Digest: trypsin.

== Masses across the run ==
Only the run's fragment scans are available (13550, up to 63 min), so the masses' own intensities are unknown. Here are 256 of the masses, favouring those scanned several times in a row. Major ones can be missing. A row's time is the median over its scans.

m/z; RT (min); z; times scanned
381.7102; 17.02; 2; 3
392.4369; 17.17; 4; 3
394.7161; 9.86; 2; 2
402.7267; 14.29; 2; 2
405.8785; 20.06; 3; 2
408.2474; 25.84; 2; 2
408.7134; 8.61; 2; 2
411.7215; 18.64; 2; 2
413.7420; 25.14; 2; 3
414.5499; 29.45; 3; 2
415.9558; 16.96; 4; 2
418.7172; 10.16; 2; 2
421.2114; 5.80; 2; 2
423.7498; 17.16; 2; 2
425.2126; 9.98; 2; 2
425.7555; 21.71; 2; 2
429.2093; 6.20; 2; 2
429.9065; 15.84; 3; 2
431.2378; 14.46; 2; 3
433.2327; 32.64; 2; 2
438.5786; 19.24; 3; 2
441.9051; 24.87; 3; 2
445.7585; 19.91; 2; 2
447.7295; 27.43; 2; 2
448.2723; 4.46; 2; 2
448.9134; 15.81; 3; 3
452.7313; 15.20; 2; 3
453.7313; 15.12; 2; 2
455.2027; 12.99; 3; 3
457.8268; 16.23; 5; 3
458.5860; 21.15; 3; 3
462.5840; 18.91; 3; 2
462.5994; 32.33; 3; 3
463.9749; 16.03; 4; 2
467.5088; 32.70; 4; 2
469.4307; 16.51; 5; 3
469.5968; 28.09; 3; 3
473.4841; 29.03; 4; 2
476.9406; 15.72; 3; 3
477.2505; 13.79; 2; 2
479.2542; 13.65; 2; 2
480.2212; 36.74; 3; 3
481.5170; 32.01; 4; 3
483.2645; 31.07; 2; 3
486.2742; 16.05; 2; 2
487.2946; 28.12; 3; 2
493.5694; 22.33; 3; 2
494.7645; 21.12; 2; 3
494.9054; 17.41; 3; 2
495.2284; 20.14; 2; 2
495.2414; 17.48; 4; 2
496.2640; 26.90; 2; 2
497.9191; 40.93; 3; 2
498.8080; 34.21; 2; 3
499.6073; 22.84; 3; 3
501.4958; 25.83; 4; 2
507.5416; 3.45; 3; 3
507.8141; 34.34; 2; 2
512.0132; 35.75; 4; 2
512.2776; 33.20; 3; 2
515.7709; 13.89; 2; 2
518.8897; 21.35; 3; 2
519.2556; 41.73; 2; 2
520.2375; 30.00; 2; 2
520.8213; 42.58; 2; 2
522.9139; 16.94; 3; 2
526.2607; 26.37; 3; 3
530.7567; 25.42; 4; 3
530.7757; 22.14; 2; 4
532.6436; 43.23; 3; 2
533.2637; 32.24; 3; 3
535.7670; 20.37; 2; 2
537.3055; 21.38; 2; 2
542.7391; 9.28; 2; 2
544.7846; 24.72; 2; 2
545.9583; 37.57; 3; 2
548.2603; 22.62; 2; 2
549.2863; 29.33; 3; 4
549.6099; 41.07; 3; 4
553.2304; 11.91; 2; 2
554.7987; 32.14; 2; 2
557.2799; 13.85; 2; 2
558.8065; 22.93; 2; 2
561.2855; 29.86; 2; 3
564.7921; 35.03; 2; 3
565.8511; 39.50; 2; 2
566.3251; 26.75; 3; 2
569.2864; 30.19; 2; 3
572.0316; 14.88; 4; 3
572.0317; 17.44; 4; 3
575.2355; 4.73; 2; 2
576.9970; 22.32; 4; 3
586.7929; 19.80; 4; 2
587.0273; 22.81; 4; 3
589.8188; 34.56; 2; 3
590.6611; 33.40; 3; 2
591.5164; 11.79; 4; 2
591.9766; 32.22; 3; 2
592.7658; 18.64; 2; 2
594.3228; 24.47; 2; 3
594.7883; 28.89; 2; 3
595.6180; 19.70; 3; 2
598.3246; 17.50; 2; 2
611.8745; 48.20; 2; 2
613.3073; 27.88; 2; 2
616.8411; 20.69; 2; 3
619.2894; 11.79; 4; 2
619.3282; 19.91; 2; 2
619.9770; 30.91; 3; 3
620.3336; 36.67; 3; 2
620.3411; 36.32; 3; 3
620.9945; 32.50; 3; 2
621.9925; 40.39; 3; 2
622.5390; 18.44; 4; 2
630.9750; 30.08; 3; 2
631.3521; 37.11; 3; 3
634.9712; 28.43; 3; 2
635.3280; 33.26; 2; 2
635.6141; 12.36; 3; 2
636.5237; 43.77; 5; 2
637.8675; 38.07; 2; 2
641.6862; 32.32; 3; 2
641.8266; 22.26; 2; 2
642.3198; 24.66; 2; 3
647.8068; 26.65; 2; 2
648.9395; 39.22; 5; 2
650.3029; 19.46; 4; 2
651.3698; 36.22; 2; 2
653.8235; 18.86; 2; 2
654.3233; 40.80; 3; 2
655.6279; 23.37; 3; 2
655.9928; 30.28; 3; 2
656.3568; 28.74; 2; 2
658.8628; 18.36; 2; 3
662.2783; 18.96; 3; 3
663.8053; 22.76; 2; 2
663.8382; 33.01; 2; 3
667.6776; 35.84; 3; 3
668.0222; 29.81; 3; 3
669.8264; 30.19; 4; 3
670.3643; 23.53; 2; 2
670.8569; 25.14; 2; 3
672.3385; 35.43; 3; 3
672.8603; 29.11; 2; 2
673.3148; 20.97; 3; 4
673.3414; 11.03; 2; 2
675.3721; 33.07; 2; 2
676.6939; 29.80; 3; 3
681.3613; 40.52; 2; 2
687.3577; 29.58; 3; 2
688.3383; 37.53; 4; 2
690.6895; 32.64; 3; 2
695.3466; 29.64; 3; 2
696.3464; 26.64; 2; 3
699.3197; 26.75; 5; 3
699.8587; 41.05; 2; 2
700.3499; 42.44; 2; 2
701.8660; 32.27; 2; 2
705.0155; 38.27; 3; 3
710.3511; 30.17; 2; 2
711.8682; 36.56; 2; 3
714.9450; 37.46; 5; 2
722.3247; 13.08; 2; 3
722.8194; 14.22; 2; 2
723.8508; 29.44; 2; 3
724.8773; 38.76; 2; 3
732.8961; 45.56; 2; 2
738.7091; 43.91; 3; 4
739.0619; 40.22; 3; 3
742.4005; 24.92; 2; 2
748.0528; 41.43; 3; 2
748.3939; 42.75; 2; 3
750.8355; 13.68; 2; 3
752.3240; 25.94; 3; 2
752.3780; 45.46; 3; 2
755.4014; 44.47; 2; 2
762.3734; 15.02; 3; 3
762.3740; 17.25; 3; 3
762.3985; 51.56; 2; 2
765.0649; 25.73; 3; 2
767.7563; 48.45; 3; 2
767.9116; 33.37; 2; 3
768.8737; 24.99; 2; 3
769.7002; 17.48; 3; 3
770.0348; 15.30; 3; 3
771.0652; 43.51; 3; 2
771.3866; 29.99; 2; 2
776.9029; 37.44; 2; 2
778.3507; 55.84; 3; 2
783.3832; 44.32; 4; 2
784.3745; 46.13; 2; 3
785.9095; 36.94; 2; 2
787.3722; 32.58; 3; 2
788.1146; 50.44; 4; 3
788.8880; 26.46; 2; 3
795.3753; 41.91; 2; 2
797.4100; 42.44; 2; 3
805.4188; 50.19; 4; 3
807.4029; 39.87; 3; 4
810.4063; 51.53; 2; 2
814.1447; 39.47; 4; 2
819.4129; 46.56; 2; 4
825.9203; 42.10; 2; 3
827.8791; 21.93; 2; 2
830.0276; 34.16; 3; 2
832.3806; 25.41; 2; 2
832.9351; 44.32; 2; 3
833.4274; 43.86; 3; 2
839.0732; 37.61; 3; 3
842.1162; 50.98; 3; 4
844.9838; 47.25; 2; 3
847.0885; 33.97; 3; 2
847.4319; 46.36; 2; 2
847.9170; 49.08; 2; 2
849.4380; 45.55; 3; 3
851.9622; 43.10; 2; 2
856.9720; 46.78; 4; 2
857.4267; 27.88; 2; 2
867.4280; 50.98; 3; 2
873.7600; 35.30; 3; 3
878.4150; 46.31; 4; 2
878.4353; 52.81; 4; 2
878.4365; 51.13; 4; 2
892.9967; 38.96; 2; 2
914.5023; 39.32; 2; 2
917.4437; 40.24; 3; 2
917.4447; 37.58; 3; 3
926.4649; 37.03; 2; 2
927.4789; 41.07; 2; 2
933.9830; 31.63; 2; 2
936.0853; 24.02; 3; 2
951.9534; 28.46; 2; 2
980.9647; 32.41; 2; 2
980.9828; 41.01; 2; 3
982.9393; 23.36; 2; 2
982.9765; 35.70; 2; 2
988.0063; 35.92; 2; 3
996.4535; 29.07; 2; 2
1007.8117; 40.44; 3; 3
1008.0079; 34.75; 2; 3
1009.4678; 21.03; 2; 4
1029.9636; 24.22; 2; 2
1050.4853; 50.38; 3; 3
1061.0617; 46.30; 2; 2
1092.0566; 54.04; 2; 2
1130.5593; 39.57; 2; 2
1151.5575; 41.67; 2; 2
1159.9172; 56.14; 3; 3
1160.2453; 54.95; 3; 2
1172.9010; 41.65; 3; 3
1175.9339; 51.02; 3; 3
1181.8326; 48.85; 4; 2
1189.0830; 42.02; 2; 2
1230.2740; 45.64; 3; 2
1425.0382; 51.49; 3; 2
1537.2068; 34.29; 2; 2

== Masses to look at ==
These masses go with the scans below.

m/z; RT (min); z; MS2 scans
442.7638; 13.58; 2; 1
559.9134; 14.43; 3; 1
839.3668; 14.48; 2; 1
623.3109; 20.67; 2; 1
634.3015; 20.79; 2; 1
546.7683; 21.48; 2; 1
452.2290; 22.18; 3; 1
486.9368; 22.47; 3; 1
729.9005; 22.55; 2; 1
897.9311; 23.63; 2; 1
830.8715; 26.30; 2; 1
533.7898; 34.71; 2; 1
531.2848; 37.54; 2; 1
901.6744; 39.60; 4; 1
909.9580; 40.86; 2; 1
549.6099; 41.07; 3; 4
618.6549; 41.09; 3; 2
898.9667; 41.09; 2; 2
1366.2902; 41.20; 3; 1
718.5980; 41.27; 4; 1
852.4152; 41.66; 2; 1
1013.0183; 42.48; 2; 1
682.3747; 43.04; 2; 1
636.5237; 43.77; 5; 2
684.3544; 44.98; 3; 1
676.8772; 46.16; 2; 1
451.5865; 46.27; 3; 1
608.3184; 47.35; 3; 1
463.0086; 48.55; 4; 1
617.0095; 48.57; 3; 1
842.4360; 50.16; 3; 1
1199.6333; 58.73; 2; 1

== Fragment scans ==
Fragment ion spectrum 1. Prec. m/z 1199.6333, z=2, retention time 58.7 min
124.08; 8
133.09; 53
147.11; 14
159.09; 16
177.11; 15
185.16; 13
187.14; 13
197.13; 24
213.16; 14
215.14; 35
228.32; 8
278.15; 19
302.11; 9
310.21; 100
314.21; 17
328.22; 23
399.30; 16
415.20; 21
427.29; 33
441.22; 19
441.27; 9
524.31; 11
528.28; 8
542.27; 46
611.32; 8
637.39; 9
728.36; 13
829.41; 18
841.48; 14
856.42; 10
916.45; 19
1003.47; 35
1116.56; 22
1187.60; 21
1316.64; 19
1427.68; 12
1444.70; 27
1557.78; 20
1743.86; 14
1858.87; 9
Likeliest peptide: ITLVLDWLQEALSSTSVTYMK (99%)
Assignments:
- 147.11: y1
- 278.15: y2
- 441.22: y3
- 542.27: y4
- 728.36: y6
- 829.41: y7
- 916.45: y8
- 1003.47: y9
- 1116.56: y10
- 1187.60: y11
- 1316.64: y12
- 1444.70: y13
- 1557.78: y14
- 1743.86: y15
- 1858.87: y16
- 215.14: b2
- 328.22: b3
- 427.29: b4
- 841.48: b7
- 1427.68: y13-NH3
- 197.13: b2-H2O
- 310.21: b3-H2O
- 637.39: b6-H2O
- 187.14: a2
- 399.30: a4
- 185.16: int LV-CO
- 213.16: int LV
- 302.11: int DW
- 314.21: int TLV
- 415.20: int LDW
- 441.27: int LVLD
- 528.28: int LDWL
- 159.09: W immonium

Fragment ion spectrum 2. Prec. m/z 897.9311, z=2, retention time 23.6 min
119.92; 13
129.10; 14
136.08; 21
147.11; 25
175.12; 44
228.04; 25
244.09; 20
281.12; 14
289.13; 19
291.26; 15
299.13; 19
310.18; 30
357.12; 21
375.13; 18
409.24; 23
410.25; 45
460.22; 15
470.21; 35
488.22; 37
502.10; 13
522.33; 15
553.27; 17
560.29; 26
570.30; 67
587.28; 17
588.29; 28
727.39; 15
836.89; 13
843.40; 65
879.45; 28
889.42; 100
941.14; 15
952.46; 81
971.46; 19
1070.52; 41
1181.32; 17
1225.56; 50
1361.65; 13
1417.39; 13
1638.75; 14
Likeliest peptide: RGLQDSADQVYQGAMR (90%)
Assignments:
- 175.12: y1
- 952.46: y8
- 1225.56: y11
- 1638.75: y15
- 570.30: b5
- 843.40: b8
- 971.46: b9
- 1070.52: b10
- 1361.65: b12
- 289.13: y2-NH3
- 553.27: b5-NH3
- 889.42: prec-NH3^2
- 244.09: int QD
- 136.08: Y immonium

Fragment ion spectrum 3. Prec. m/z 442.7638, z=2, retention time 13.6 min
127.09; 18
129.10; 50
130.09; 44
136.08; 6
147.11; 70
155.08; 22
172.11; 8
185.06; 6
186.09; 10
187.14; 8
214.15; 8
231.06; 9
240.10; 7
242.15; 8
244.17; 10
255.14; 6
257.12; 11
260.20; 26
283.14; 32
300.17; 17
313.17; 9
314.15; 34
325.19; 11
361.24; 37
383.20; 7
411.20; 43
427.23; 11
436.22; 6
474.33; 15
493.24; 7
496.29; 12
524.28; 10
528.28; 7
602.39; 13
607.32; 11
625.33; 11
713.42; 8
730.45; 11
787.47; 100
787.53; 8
Likeliest peptide: PGQQITLK (99%)
Assignments:
- 147.11: y1
- 260.20: y2
- 361.24: y3
- 474.33: y4
- 602.39: y5
- 730.45: y6
- 787.47: y7
- 155.08: b2
- 283.14: b3
- 411.20: b4
- 524.28: b5
- 625.33: b6
- 129.10: y1-H2O
- 130.09: y1-NH3
- 713.42: y6-NH3
- 607.32: b6-H2O
- 127.09: a2
- 255.14: a3
- 383.20: a4
- 496.29: a5
- 186.09: int GQ
- 214.15: int QI-CO
- 242.15: int QI
- 257.12: int QQ
- 314.15: int GQQ
- 427.23: int GQQI

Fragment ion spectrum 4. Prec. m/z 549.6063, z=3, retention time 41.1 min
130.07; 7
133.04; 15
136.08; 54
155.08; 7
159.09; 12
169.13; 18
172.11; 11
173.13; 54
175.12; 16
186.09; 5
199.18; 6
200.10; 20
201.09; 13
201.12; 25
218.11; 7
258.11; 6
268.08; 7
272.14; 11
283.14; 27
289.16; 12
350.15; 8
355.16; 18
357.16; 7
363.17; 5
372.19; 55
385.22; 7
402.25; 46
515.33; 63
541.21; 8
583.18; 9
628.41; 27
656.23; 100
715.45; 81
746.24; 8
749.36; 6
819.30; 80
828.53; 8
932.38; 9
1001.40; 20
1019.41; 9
Likeliest peptide: SIAQYWLGC(+57.02)PVPGQA (90%)
Assignments:
- 218.11: y2
- 372.19: y4
- 201.12: b2
- 749.36: b6
- 200.10: y2-H2O
- 201.09: y2-NH3
- 258.11: y3-NH3
- 355.16: y4-NH3
- 173.13: a2
- 283.14: int PGQ
- 357.16: int C(+57.02)PV
- 363.17: int AQY
- 133.04: C(cam) immonium
- 136.08: Y immonium
- 159.09: W immonium

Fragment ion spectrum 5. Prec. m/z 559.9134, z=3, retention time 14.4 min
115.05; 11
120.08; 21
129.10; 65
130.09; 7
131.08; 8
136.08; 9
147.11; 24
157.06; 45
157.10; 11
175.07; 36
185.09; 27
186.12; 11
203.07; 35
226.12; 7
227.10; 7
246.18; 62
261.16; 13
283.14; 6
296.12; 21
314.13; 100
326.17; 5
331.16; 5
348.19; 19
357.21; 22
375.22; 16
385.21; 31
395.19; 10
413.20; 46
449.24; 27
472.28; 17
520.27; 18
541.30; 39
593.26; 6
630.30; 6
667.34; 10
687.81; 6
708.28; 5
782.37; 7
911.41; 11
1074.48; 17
Likeliest peptide: SDTN(+0.98)GKYEDFATSNK (98%)
Assignments:
- 147.11: y1
- 261.16: y2
- 131.08: y2^2
- 348.19: y3
- 449.24: y4
- 520.27: y5
- 667.34: y6
- 782.37: y7
- 911.41: y8
- 1074.48: y9
- 630.30: y11^2
- 687.81: y12^2
- 203.07: b2
- 129.10: y1-H2O
- 130.09: y1-NH3
- 331.16: y3-NH3
- 175.07: a2
- 120.08: F immonium
- 136.08: Y immonium

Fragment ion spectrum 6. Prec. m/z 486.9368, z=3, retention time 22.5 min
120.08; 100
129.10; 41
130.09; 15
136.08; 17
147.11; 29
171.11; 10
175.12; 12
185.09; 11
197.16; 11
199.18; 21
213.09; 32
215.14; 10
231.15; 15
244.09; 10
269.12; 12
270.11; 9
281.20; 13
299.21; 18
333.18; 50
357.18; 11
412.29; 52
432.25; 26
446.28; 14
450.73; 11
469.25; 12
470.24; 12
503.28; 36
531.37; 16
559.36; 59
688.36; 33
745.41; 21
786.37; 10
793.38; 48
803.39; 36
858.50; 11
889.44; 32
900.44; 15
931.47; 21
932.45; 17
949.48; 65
Likeliest peptide: KAVLFPDGQAVGEK (99%)
Assignments:
- 147.11: y1
- 333.18: y3
- 432.25: y4
- 503.28: y5
- 688.36: y7
- 803.39: y8
- 900.44: y9
- 450.73: y9^2
- 299.21: b3
- 412.29: b4
- 559.36: b5
- 129.10: y1-H2O
- 130.09: y1-NH3
- 786.37: y8-NH3
- 281.20: b3-H2O
- 531.37: a5
- 171.11: int AV
- 185.09: int PD-CO
- 213.09: int PD
- 270.11: int PDG
- 357.18: int AVGE
- 120.08: F immonium

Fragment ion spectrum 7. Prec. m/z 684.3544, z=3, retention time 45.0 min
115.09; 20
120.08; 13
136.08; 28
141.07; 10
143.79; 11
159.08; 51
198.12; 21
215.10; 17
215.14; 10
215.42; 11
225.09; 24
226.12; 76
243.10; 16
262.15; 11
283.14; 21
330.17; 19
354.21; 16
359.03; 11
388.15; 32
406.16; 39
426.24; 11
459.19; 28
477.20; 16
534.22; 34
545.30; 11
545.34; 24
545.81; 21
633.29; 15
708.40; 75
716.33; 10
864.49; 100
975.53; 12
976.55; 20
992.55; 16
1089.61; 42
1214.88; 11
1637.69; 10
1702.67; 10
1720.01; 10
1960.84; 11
Likeliest peptide: (+26.02)-ESYAGVTLDPQGVYGIISR (90%)
Assignments:
- 262.15: y2
- 545.34: y5
- 708.40: y6
- 864.49: y8
- 992.55: y9
- 1089.61: y10
- 545.30: y10^2
- 243.10: b2
- 406.16: b3
- 477.20: b4
- 534.22: b5
- 633.29: b6
- 975.53: y9-NH3
- 225.09: b2-H2O
- 388.15: b3-H2O
- 459.19: b4-H2O
- 716.33: b7-H2O
- 215.10: a2
- 198.12: int PQ-CO
- 215.14: int TL
- 226.12: int PQ
- 283.14: int PQG
- 330.17: int TLD
- 136.08: Y immonium

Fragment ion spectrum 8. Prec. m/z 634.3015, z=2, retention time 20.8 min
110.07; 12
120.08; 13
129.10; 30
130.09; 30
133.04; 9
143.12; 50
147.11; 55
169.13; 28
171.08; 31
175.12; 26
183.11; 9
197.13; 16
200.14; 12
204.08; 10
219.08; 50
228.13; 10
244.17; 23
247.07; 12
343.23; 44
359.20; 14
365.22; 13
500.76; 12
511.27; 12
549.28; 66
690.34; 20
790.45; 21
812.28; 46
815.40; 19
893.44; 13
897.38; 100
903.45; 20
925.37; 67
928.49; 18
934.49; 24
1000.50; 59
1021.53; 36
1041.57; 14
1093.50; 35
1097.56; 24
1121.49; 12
Likeliest peptide: not identified

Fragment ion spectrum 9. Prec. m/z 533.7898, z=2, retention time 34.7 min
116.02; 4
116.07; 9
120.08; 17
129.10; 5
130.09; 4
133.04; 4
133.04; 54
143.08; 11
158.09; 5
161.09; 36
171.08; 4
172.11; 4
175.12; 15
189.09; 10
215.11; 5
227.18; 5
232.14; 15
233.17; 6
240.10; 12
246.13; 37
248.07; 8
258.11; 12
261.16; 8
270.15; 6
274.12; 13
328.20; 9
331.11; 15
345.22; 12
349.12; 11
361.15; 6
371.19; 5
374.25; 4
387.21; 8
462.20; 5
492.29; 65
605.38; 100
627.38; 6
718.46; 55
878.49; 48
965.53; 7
Likeliest peptide: TSC(+57.02)LLFLGR (99%)
Assignments:
- 175.12: y1
- 232.14: y2
- 345.22: y3
- 492.29: y4
- 605.38: y5
- 718.46: y6
- 878.49: y7
- 965.53: y8
- 189.09: b2
- 349.12: b3
- 462.20: b4
- 158.09: y1-NH3
- 215.11: y2-NH3
- 328.20: y3-NH3
- 171.08: b2-H2O
- 331.11: b3-H2O
- 161.09: a2
- 227.18: int LL
- 233.17: int LF-CO
- 246.13: int C(+57.02)L-CO
- 248.07: int SC(+57.02)
- 261.16: int LF
- 274.12: int C(+57.02)L
- 361.15: int SC(+57.02)L
- 374.25: int LLF
- 387.21: int C(+57.02)LL
- 120.08: F immonium
- 133.04: C(cam) immonium

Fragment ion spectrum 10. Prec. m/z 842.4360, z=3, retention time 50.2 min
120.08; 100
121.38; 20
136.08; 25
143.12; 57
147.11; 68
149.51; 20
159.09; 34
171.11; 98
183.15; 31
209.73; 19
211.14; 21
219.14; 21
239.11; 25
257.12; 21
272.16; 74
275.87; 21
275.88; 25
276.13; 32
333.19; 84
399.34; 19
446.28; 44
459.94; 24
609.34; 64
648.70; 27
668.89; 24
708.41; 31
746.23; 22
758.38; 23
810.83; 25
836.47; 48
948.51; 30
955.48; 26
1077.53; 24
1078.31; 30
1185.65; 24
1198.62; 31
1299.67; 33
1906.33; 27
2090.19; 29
Likeliest peptide: GLTPLEGTQDTLTSFQQVYLWK (90%)
Assignments:
- 147.11: y1
- 333.19: y2
- 446.28: y3
- 609.34: y4
- 708.41: y5
- 836.47: y6
- 1198.62: y9
- 1299.67: y10
- 171.11: b2
- 272.16: b3
- 143.12: a2
- 183.15: int PL-CO
- 211.14: int PL
- 257.12: int QQ
- 276.13: int FQ
- 120.08: F immonium
- 136.08: Y immonium
- 159.09: W immonium

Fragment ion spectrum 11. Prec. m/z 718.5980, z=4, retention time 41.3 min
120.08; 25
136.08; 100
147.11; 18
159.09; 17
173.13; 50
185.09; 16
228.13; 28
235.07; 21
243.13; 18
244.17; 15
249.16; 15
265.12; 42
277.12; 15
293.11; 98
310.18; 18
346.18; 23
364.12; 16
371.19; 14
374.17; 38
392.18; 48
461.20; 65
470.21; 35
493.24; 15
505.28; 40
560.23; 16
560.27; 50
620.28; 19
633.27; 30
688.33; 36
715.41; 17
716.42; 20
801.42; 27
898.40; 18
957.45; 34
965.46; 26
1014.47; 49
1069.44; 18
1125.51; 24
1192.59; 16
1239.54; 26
Likeliest peptide: SLGPHSC(+57.02)SAN(+0.98)GLGLYLVQGPNLYC(+57.02)YK as its M+2 isotope (90%)
Assignments:
- 147.11: y1
- 310.18: y2
- 470.21: y3
- 633.27: y4
- 957.45: y7
- 1014.47: y8
- 1069.44: b11
- 1239.54: b13
- 620.28: b13^2
- 1125.51: y9-NH3
- 173.13: a2
- 228.13: int GLG
- 136.08: Y immonium

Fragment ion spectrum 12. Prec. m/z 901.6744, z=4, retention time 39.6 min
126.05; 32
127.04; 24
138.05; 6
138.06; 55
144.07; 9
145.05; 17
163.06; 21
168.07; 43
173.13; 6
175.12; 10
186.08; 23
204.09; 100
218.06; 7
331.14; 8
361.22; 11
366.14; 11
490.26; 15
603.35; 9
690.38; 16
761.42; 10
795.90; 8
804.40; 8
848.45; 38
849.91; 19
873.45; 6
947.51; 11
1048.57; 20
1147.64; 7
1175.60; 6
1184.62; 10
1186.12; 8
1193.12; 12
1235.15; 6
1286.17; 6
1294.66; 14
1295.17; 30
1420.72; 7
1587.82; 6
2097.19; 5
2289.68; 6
Likeliest peptide: GC(+57.02)LLLSHLN(+1216.42)ETVTVSASLESVR as its M+2 isotope (90%)
Assignments:
- 175.12: y1
- 361.22: y3
- 490.26: y4
- 603.35: y5
- 690.38: y6
- 761.42: y7
- 848.45: y8
- 947.51: y9
- 1048.57: y10
- 1147.64: y11
- 218.06: b2
- 331.14: b3
- 1587.82: y15-NH3
- 1420.72: b13-H2O
- 138.06: ox HexNAc fragment
- 144.07: ox HexNAc fragment
- 168.07: ox HexNAc-2H2O
- 186.08: ox HexNAc-H2O
- 204.09: ox HexNAc
- 366.14: ox HexHexNAc
- 1193.12: Y0^2
- 1294.66: Y1^2
- 1295.17: Y1^2 isotope

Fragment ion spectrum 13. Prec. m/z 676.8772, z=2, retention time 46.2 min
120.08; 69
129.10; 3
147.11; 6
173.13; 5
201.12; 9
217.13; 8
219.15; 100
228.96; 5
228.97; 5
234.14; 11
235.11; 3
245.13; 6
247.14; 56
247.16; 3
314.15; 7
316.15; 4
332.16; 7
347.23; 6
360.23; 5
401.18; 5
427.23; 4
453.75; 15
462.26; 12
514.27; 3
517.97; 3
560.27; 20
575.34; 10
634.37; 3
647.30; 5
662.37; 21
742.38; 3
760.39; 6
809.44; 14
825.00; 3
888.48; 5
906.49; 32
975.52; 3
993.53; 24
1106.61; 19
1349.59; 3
Likeliest peptide: FVLSPFSLDLSK (99%)
Assignments:
- 147.11: y1
- 234.14: y2
- 347.23: y3
- 462.26: y4
- 575.34: y5
- 662.37: y6
- 809.44: y7
- 906.49: y8
- 453.75: y8^2
- 993.53: y9
- 1106.61: y10
- 247.14: b2
- 360.23: b3
- 129.10: y1-H2O
- 888.48: y8-H2O
- 975.52: y9-H2O
- 219.15: a2
- 173.13: int LS-CO
- 201.12: int LS
- 217.13: int PF-CO
- 235.11: int FS
- 245.13: int PF
- 314.15: int SPF-H2O
- 316.15: int SLD
- 332.16: int SPF
- 560.27: int PFSLD
- 120.08: F immonium

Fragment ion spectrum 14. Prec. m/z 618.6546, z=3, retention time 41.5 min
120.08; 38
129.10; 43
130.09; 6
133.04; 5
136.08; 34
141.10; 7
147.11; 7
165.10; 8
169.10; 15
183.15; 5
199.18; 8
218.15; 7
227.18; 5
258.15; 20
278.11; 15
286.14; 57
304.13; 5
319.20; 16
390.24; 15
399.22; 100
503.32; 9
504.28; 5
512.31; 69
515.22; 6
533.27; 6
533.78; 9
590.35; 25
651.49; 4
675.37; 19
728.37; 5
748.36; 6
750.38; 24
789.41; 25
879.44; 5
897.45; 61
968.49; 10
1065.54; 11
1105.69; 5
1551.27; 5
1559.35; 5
Likeliest peptide: (+57.02)-VELLYNPAFC(+57.02)SLATAK (70%); alternatively anything else (30%)
Assignments:
- 147.11: y1
- 218.15: y2
- 319.20: y3
- 390.24: y4
- 503.32: y5
- 590.35: y6
- 750.38: y7
- 897.45: y8
- 968.49: y9
- 1065.54: y10
- 533.27: y10^2
- 728.37: y13^2
- 286.14: b2
- 399.22: b3
- 512.31: b4
- 675.37: b5
- 789.41: b6
- 130.09: y1-NH3
- 879.44: y8-H2O
- 129.10: a1
- 258.15: a2
- 141.10: int PA-CO
- 169.10: int PA
- 199.18: int LL-CO
- 227.18: int LL
- 278.11: int YN
- 504.28: int LLYN
- 120.08: F immonium
- 133.04: C(cam) immonium
- 136.08: Y immonium

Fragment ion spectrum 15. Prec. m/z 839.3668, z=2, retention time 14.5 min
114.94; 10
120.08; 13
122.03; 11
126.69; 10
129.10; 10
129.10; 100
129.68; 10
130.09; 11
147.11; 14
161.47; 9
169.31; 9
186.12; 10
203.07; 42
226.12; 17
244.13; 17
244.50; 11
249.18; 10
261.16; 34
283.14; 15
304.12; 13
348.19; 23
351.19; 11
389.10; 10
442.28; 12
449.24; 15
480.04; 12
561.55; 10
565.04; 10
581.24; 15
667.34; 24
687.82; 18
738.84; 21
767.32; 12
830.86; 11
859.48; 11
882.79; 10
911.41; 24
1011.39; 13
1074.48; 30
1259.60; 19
Same neutral mass as scan 5, at another charge and at about the same time. Recurring here: scan 5's y1, y2, y3, y4, y6, y8, y9 and y12^2.
Likeliest peptide: SDTN(+0.98)GKYEDFATSNK (99%)
Assignments:
- 147.11: y1
- 261.16: y2
- 348.19: y3
- 449.24: y4
- 667.34: y6
- 911.41: y8
- 1074.48: y9
- 1259.60: y11
- 687.82: y12^2
- 203.07: b2
- 304.12: b3
- 767.32: b7
- 1011.39: b9
- 129.10: y1-H2O
- 130.09: y1-NH3
- 244.13: y2-NH3
- 186.12: int GK
- 120.08: F immonium

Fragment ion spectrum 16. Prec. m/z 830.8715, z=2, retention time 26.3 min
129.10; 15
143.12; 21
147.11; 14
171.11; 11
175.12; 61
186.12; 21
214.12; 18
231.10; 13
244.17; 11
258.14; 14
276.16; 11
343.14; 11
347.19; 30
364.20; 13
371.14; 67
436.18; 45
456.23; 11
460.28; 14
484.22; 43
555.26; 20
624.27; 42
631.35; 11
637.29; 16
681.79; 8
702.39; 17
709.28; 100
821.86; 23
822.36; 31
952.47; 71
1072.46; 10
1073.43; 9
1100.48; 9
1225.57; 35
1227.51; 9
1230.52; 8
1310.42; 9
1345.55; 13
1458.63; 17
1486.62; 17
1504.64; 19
Likeliest peptide: GLQDSADQVYQGAMR and a sodium ion in place of a proton (+21.982 Da), position not fixed by the fragments (40%); alternatively anything else (60%)
Assignments:
- 175.12: y1
- 952.47: y8
- 1225.57: y11
- 681.79: y12^2
- 171.11: b2
- 436.18: b4
- 709.28: b7
- 1486.62: b14
- 1345.55: y12-NH3
- 143.12: a2
- 1458.63: a14
- 821.86: prec-H2O^2
- 822.36: prec-NH3^2

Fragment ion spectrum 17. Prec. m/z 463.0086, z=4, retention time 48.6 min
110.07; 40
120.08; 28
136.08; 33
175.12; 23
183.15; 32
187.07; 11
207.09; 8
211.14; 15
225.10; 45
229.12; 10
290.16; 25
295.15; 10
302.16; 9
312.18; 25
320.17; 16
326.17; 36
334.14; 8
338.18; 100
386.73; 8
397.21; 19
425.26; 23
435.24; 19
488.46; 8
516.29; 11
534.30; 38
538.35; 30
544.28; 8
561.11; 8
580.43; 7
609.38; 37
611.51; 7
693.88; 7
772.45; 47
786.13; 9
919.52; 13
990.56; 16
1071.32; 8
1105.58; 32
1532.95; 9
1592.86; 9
Likeliest peptide: HSIPVPLDAFYALIHR (99%)
Assignments:
- 175.12: y1
- 312.18: y2
- 425.26: y3
- 538.35: y4
- 609.38: y5
- 772.45: y6
- 386.73: y6^2
- 919.52: y7
- 990.56: y8
- 1105.58: y9
- 225.10: b2
- 338.18: b3
- 435.24: b4
- 534.30: b5
- 295.15: y2-NH3
- 207.09: b2-H2O
- 320.17: b3-H2O
- 183.15: int IP-CO
- 187.07: int DA
- 211.14: int IP
- 229.12: int LD
- 326.17: int PLD
- 334.14: int DAF
- 397.21: int PLDA
- 544.28: int PLDAF
- 110.07: H immonium
- 120.08: F immonium
- 136.08: Y immonium

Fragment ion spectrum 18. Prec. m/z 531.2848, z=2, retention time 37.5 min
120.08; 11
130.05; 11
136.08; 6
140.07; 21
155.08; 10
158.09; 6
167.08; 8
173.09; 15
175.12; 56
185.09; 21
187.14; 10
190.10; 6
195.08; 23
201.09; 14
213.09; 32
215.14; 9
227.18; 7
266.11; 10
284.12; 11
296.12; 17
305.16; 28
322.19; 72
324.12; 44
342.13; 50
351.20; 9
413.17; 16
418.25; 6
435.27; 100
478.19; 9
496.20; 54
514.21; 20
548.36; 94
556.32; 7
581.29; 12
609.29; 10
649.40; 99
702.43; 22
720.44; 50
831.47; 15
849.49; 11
Likeliest peptide: (-17.03)-QTEATLLFR (99%)
Assignments:
- 175.12: y1
- 322.19: y2
- 435.27: y3
- 548.36: y4
- 649.40: y5
- 720.44: y6
- 849.49: y7
- 213.09: b2
- 342.13: b3
- 413.17: b4
- 514.21: b5
- 158.09: y1-NH3
- 305.16: y2-NH3
- 418.25: y3-NH3
- 702.43: y6-H2O
- 831.47: y7-H2O
- 195.08: b2-H2O
- 324.12: b3-H2O
- 496.20: b5-H2O
- 609.29: b6-H2O
- 185.09: a2
- 155.08: int AT-H2O
- 173.09: int AT
- 187.14: int TL-CO
- 201.09: int EA
- 215.14: int TL
- 227.18: int LL
- 120.08: F immonium

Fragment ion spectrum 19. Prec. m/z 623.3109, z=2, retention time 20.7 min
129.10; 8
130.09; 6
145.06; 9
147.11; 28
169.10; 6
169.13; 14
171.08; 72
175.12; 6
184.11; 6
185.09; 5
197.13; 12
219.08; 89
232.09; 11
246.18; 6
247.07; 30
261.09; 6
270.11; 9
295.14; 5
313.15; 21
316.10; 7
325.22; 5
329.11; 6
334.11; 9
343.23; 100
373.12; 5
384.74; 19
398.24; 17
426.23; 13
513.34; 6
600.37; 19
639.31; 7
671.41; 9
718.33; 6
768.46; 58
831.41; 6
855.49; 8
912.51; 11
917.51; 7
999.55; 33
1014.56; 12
Likeliest peptide: DMSGSPASGIPVK (99%)
Assignments:
- 147.11: y1
- 246.18: y2
- 343.23: y3
- 513.34: y5
- 600.37: y6
- 671.41: y7
- 768.46: y8
- 384.74: y8^2
- 855.49: y9
- 912.51: y10
- 999.55: y11
- 247.07: b2
- 334.11: b3
- 129.10: y1-H2O
- 130.09: y1-NH3
- 325.22: y3-H2O
- 316.10: b3-H2O
- 373.12: b4-H2O
- 219.08: a2
- 145.06: int SG
- 169.10: int PA
- 169.13: int PV-CO
- 185.09: int SP
- 197.13: int PV
- 232.09: int SGS
- 313.15: int GSPA
- 426.23: int PASGI

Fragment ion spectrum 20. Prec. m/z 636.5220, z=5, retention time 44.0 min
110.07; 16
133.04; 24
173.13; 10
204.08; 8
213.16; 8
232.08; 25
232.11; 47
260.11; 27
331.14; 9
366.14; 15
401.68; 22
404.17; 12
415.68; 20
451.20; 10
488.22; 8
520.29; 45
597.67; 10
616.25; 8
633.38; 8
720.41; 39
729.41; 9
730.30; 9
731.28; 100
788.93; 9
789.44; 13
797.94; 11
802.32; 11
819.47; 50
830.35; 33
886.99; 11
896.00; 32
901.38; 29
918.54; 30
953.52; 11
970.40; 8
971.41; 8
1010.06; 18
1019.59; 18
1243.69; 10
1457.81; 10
Likeliest peptide: SC(+57.02)RPN(+0.98)DVAC(+57.02)VLDPVHTISHTVVSLPTFR (95%)
Assignments:
- 520.29: y4
- 633.38: y5
- 720.41: y6
- 819.47: y7
- 918.54: y8
- 1019.59: y9
- 1243.69: y11
- 1457.81: y13
- 729.41: y13^2
- 797.94: y14^2
- 896.00: y16^2
- 597.67: y16^3
- 953.52: y17^2
- 1010.06: y18^2
- 404.17: b3
- 616.25: b5
- 731.28: b6
- 366.14: b6^2
- 830.35: b7
- 415.68: b7^2
- 901.38: b8
- 451.20: b8^2
- 788.93: y14-H2O^2
- 886.99: y16-H2O^2
- 204.08: int AC(+57.02)-CO
- 213.16: int VL
- 232.08: int AC(+57.02)
- 232.11: int C(+57.02)V-CO
- 260.11: int C(+57.02)V
- 331.14: int VAC(+57.02)
- 488.22: int C(+57.02)VLD
- 110.07: H immonium
- 133.04: C(cam) immonium
- 789.44: y14-H2O^2 isotope

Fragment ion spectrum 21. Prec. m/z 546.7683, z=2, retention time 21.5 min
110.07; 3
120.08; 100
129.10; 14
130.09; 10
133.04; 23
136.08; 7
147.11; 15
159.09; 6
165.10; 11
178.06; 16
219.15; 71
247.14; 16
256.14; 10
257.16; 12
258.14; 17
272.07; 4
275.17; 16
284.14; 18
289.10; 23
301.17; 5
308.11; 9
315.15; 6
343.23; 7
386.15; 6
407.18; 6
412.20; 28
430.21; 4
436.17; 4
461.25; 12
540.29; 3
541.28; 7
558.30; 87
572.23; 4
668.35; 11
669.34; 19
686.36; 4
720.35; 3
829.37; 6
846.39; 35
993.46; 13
Likeliest peptide: VFC(+57.02)QPWQK (99%)
Assignments:
- 147.11: y1
- 275.17: y2
- 461.25: y3
- 558.30: y4
- 686.36: y5
- 846.39: y6
- 993.46: y7
- 247.14: b2
- 407.18: b3
- 129.10: y1-H2O
- 130.09: y1-NH3
- 257.16: y2-H2O
- 258.14: y2-NH3
- 540.29: y4-H2O
- 541.28: y4-NH3
- 669.34: y5-NH3
- 829.37: y6-NH3
- 219.15: a2
- 256.14: int PW-CO
- 284.14: int PW
- 289.10: int C(+57.02)Q
- 308.11: int FC(+57.02)
- 315.15: int WQ
- 386.15: int C(+57.02)QP
- 412.20: int QPW
- 436.17: int FC(+57.02)Q
- 572.23: int C(+57.02)QPW
- 120.08: F immonium
- 133.04: C(cam) immonium
- 159.09: W immonium

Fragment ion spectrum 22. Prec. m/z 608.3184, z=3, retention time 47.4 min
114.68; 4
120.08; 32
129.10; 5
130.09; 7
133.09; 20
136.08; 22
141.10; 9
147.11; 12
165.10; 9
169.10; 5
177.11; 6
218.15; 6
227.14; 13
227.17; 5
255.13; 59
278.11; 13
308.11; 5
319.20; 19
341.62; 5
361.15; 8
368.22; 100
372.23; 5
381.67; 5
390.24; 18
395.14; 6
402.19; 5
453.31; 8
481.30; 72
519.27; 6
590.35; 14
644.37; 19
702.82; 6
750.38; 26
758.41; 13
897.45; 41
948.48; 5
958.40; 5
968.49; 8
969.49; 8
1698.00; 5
Likeliest peptide: (+26.02)-VELLYNPAFC(+57.02)SLATAK (90%)
Assignments:
- 147.11: y1
- 218.15: y2
- 319.20: y3
- 390.24: y4
- 590.35: y6
- 750.38: y7
- 897.45: y8
- 968.49: y9
- 255.13: b2
- 368.22: b3
- 481.30: b4
- 644.37: b5
- 758.41: b6
- 129.10: y1-H2O
- 130.09: y1-NH3
- 372.23: y4-H2O
- 227.14: a2
- 453.31: a4
- 141.10: int PA-CO
- 169.10: int PA
- 227.17: int LL
- 278.11: int YN
- 308.11: int FC(+57.02)
- 361.15: int C(+57.02)SL
- 395.14: int FC(+57.02)S
- 120.08: F immonium
- 136.08: Y immonium
- 969.49: y9 isotope

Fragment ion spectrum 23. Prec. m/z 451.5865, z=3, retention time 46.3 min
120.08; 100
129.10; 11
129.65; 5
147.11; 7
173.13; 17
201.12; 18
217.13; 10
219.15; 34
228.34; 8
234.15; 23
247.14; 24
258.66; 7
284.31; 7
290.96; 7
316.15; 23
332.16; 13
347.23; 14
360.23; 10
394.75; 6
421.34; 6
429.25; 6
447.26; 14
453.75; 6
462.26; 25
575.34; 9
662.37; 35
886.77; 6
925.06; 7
Same neutral mass as scan 13, in a different charge state and at about the same time. The peaks in common include scan 13's b3, y1, y2, y3, y4, y5, y6 and y8^2.
Likeliest peptide: FVLSPFSLDLSK (99%)
Assignments:
- 147.11: y1
- 234.15: y2
- 347.23: y3
- 462.26: y4
- 575.34: y5
- 662.37: y6
- 453.75: y8^2
- 247.14: b2
- 360.23: b3
- 447.26: b4
- 129.10: y1-H2O
- 429.25: b4-H2O
- 219.15: a2
- 173.13: int LS-CO
- 201.12: int LS
- 316.15: int SLD
- 332.16: int SPF
- 120.08: F immonium

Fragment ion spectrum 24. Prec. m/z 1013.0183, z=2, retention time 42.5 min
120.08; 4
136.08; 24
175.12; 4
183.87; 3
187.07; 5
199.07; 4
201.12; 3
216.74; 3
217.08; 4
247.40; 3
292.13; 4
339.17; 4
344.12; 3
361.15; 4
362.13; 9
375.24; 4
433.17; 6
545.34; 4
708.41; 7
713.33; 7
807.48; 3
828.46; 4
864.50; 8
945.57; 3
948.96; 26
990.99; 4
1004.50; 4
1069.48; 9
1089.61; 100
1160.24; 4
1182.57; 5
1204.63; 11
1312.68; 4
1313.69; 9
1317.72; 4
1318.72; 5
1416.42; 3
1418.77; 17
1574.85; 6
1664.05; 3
Compared with scan 7, the neutral mass is about 26.02 Da lighter. Recurring here: scan 7's y5, y6, y8 and y10. Moved by the same mass: scan 7's b2 to 217.08.
Likeliest peptide: ESYAGVTLDPQGVYGIISR (99%)
Assignments:
- 175.12: y1
- 375.24: y3
- 545.34: y5
- 708.41: y6
- 807.48: y7
- 864.50: y8
- 1089.61: y10
- 1204.63: y11
- 1317.72: y12
- 1418.77: y13
- 1574.85: y15
- 217.08: b2
- 199.07: b2-H2O
- 362.13: b3-H2O
- 433.17: b4-H2O
- 1004.50: prec-NH3^2
- 201.12: int VT
- 292.13: int YAG
- 136.08: Y immonium
- 1318.72: y12 isotope

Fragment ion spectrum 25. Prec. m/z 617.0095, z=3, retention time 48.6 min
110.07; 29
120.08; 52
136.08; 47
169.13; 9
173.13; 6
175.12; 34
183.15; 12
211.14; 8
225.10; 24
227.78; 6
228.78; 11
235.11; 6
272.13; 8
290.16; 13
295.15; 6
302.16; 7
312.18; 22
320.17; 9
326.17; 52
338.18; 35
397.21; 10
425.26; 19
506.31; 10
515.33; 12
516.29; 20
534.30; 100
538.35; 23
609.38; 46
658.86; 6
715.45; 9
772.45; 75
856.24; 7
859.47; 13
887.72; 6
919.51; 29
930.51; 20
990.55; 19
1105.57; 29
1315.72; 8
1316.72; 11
The same neutral mass as scan 17, at another charge and at about the same time. The peaks in common include scan 17's y2, y3, y4, y5, y6, y7, y8 and y9.
Likeliest peptide: HSIPVPLDAFYALIHR (99%)
Assignments:
- 175.12: y1
- 312.18: y2
- 425.26: y3
- 538.35: y4
- 609.38: y5
- 772.45: y6
- 919.51: y7
- 990.55: y8
- 1105.57: y9
- 1315.72: y11
- 225.10: b2
- 338.18: b3
- 534.30: b5
- 859.47: b8
- 930.51: b9
- 295.15: y2-NH3
- 320.17: b3-H2O
- 516.29: b5-H2O
- 506.31: a5
- 183.15: int IP-CO
- 211.14: int IP
- 235.11: int YA
- 326.17: int PLD
- 397.21: int PLDA
- 110.07: H immonium
- 120.08: F immonium
- 136.08: Y immonium
- 1316.72: y11 isotope

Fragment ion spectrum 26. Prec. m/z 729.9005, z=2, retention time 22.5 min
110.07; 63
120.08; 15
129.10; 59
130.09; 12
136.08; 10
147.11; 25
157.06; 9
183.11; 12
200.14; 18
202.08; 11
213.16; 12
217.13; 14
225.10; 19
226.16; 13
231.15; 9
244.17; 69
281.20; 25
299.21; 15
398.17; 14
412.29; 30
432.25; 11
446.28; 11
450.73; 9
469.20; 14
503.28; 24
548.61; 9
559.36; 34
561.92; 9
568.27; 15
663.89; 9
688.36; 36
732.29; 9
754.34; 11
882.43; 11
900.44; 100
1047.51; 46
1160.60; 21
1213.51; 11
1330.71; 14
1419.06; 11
Same neutral mass as scan 6, at another charge and at about the same time. The peaks in common include scan 6's b4, b5, y1, y4, y5, y7, y9 and y9^2.
Likeliest peptide: KAVLFPDGQAVGEK (99%)
Assignments:
- 147.11: y1
- 432.25: y4
- 503.28: y5
- 688.36: y7
- 900.44: y9
- 450.73: y9^2
- 1047.51: y10
- 1160.60: y11
- 1330.71: y13
- 200.14: b2
- 299.21: b3
- 412.29: b4
- 559.36: b5
- 129.10: y1-H2O
- 130.09: y1-NH3
- 882.43: y9-H2O
- 183.11: b2-NH3
- 281.20: b3-H2O
- 213.16: int VL
- 398.17: int PDGQ
- 469.20: int PDGQA
- 568.27: int PDGQAV
- 120.08: F immonium

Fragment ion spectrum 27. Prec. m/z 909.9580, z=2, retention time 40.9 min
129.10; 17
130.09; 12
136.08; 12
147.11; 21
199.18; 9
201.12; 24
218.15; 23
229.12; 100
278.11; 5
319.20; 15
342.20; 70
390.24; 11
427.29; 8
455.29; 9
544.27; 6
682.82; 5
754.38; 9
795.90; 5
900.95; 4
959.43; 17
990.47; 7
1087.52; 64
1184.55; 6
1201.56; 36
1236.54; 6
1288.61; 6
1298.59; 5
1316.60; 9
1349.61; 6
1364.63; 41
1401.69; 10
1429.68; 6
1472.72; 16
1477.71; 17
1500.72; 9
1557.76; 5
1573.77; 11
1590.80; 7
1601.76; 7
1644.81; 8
Likeliest peptide: no reliable match

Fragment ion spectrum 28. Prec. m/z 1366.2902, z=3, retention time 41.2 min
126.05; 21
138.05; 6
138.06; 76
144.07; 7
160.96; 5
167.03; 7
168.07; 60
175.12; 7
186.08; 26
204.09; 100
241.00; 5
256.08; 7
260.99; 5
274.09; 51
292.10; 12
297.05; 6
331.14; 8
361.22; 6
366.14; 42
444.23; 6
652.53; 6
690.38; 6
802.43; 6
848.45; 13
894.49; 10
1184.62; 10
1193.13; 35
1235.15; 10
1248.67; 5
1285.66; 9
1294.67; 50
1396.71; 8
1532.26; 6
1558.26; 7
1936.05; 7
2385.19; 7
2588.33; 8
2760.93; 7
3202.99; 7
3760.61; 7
Likeliest peptide: GC(+57.02)LLLSHLN(+1710.60)ETVTVSASLESVR as its M+1 isotope (90%)
Assignments:
- 175.12: y1
- 361.22: y3
- 690.38: y6
- 848.45: y8
- 1248.67: y12
- 331.14: b3
- 444.23: b4
- 894.49: b8
- 138.06: ox HexNAc fragment
- 144.07: ox HexNAc fragment
- 168.07: ox HexNAc-2H2O
- 186.08: ox HexNAc-H2O
- 204.09: ox HexNAc
- 274.09: ox NeuAc-H2O
- 292.10: ox NeuAc
- 366.14: ox HexHexNAc
- 1193.13: Y0^2
- 1294.67: Y1^2
- 1558.26: Y4^2
- 2588.33: Y1

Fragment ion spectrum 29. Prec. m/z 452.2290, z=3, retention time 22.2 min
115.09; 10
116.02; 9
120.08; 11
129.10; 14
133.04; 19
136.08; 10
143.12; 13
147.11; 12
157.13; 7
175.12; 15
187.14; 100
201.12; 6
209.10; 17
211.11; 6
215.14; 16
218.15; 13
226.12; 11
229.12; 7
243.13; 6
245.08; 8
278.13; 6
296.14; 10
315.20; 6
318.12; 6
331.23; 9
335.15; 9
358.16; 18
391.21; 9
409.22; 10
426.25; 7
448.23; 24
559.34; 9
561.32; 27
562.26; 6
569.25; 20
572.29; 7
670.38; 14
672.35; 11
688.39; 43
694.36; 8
Likeliest peptide: AHSLC(+57.02)PQLLC(+57.02)R (99%)
Assignments:
- 175.12: y1
- 335.15: y2
- 448.23: y3
- 561.32: y4
- 209.10: b2
- 296.14: b3
- 409.22: b4
- 569.25: b5
- 318.12: y2-NH3
- 672.35: y5-NH3
- 278.13: b3-H2O
- 391.21: b4-H2O
- 133.04: C(cam) immonium

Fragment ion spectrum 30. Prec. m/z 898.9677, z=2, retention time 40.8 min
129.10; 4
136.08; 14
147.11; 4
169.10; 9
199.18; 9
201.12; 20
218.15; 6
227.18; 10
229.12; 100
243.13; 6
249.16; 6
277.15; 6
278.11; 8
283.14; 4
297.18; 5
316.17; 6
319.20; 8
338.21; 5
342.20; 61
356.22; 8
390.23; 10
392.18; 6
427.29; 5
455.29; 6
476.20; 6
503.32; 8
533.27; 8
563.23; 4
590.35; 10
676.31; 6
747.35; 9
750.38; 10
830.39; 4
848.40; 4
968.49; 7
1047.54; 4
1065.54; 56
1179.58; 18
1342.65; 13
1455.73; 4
Against scan 22, this peptide measures about 26.01 Da lighter. Shared peaks include that scan's y1, y2, y3, y4, y6, y7 and y9. Moved by the same mass: scan 22's b2 to 229.12, b3 to 342.20, b4 to 455.29.
Likeliest peptide: VELLYNPAFC(+57.02)SLATAK (99%)
Assignments:
- 147.11: y1
- 218.15: y2
- 319.20: y3
- 390.23: y4
- 503.32: y5
- 590.35: y6
- 750.38: y7
- 968.49: y9
- 1065.54: y10
- 533.27: y10^2
- 1179.58: y11
- 1342.65: y12
- 1455.73: y13
- 229.12: b2
- 342.20: b3
- 455.29: b4
- 129.10: y1-H2O
- 201.12: a2
- 427.29: a4
- 169.10: int PA
- 199.18: int LL-CO
- 227.18: int LL
- 243.13: int EL
- 249.16: int LY-CO
- 277.15: int LY
- 278.11: int YN
- 283.14: int NPA
- 316.17: int PAF
- 338.21: int ELL-H2O
- 356.22: int ELL
- 476.20: int PAFC(+57.02)
- 563.23: int PAFC(+57.02)S
- 676.31: int PAFC(+57.02)SL
- 136.08: Y immonium

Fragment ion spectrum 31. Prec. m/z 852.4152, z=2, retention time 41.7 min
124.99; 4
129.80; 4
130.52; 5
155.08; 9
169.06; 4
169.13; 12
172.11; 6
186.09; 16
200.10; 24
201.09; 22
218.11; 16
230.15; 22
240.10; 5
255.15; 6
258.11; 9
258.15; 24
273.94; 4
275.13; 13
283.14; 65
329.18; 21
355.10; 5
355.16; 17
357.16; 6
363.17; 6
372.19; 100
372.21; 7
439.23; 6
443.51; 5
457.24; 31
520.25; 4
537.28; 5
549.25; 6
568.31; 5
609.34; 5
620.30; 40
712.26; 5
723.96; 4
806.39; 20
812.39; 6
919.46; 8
Against scan 4, this peptide measures about 57.02 Da heavier. Recurring here: scan 4's y2 and y4. Moved by the same mass: that scan's b2 to 258.15, b6 to 806.39.
Likeliest peptide: (+57.02)-SIAQYWLGC(+57.02)PVPGQA (75%); alternatively anything else (25%)
Assignments:
- 218.11: y2
- 275.13: y3
- 372.19: y4
- 568.31: y6
- 258.15: b2
- 329.18: b3
- 457.24: b4
- 620.30: b5
- 806.39: b6
- 919.46: b7
- 200.10: y2-H2O
- 201.09: y2-NH3
- 258.11: y3-NH3
- 355.16: y4-NH3
- 439.23: b4-H2O
- 230.15: a2
- 155.08: int PG
- 186.09: int GQ
- 283.14: int PGQ
- 357.16: int C(+57.02)PV
- 363.17: int AQY
- 520.25: int YWLG
- 549.25: int AQYW

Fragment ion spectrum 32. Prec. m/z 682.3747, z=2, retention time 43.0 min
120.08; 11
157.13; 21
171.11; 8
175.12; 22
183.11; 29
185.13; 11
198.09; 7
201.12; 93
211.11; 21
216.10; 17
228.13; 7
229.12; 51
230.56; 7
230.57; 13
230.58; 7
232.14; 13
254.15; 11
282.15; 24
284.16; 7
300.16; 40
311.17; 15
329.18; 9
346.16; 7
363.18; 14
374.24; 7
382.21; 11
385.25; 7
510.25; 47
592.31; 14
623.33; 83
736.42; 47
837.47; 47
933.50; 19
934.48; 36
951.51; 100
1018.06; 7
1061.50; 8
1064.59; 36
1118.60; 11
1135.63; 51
Likeliest peptide: EVALNTIIFMGR (99%)
Assignments:
- 175.12: y1
- 232.14: y2
- 363.18: y3
- 510.25: y4
- 623.33: y5
- 736.42: y6
- 837.47: y7
- 951.51: y8
- 1064.59: y9
- 1135.63: y10
- 229.12: b2
- 300.16: b3
- 346.16: y3-NH3
- 933.50: y8-H2O
- 934.48: y8-NH3
- 1118.60: y10-NH3
- 211.11: b2-H2O
- 282.15: b3-H2O
- 201.12: a2
- 157.13: int AL-CO
- 171.11: int VA
- 185.13: int AL
- 198.09: int NT-H2O
- 216.10: int NT
- 228.13: int LN
- 311.17: int LNT-H2O
- 329.18: int LNT
- 374.24: int IIF
- 120.08: F immonium

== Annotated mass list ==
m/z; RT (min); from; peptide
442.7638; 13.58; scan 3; PGQQITLK
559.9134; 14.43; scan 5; SDTN(+0.98)GKYEDFATSNK
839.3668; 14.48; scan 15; SDTN(+0.98)GKYEDFATSNK
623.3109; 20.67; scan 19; DMSGSPASGIPVK
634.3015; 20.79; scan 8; not assigned
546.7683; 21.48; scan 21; VFC(+57.02)QPWQK
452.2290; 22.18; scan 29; AHSLC(+57.02)PQLLC(+57.02)R
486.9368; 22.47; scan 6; KAVLFPDGQAVGEK
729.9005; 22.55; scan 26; KAVLFPDGQAVGEK
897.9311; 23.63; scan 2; RGLQDSADQVYQGAMR
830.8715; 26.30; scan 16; GLQDSADQVYQGAMR, carrying a sodium ion in place of a proton (+21.982 Da) at an undetermined site (only a guess)
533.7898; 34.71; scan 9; TSC(+57.02)LLFLGR
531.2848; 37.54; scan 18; (-17.03)-QTEATLLFR
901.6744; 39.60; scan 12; GC(+57.02)LLLSHLN(+1216.42)ETVTVSASLESVR as its M+2 isotope
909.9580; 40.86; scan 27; not assigned
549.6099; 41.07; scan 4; SIAQYWLGC(+57.02)PVPGQA
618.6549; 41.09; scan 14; (+57.02)-VELLYNPAFC(+57.02)SLATAK (uncertain)
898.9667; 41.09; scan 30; VELLYNPAFC(+57.02)SLATAK
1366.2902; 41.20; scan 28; GC(+57.02)LLLSHLN(+1710.60)ETVTVSASLESVR as its M+1 isotope
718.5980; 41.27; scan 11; SLGPHSC(+57.02)SAN(+0.98)GLGLYLVQGPNLYC(+57.02)YK as its M+2 isotope
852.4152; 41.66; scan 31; (+57.02)-SIAQYWLGC(+57.02)PVPGQA (uncertain)
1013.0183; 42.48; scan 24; ESYAGVTLDPQGVYGIISR
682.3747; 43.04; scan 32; EVALNTIIFMGR
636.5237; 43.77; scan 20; SC(+57.02)RPN(+0.98)DVAC(+57.02)VLDPVHTISHTVVSLPTFR
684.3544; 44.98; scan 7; (+26.02)-ESYAGVTLDPQGVYGIISR
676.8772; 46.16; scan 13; FVLSPFSLDLSK
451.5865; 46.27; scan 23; FVLSPFSLDLSK
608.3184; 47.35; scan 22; (+26.02)-VELLYNPAFC(+57.02)SLATAK
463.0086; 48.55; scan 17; HSIPVPLDAFYALIHR
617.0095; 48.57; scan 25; HSIPVPLDAFYALIHR
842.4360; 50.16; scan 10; GLTPLEGTQDTLTSFQQVYLWK
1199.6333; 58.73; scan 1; ITLVLDWLQEALSSTSVTYMK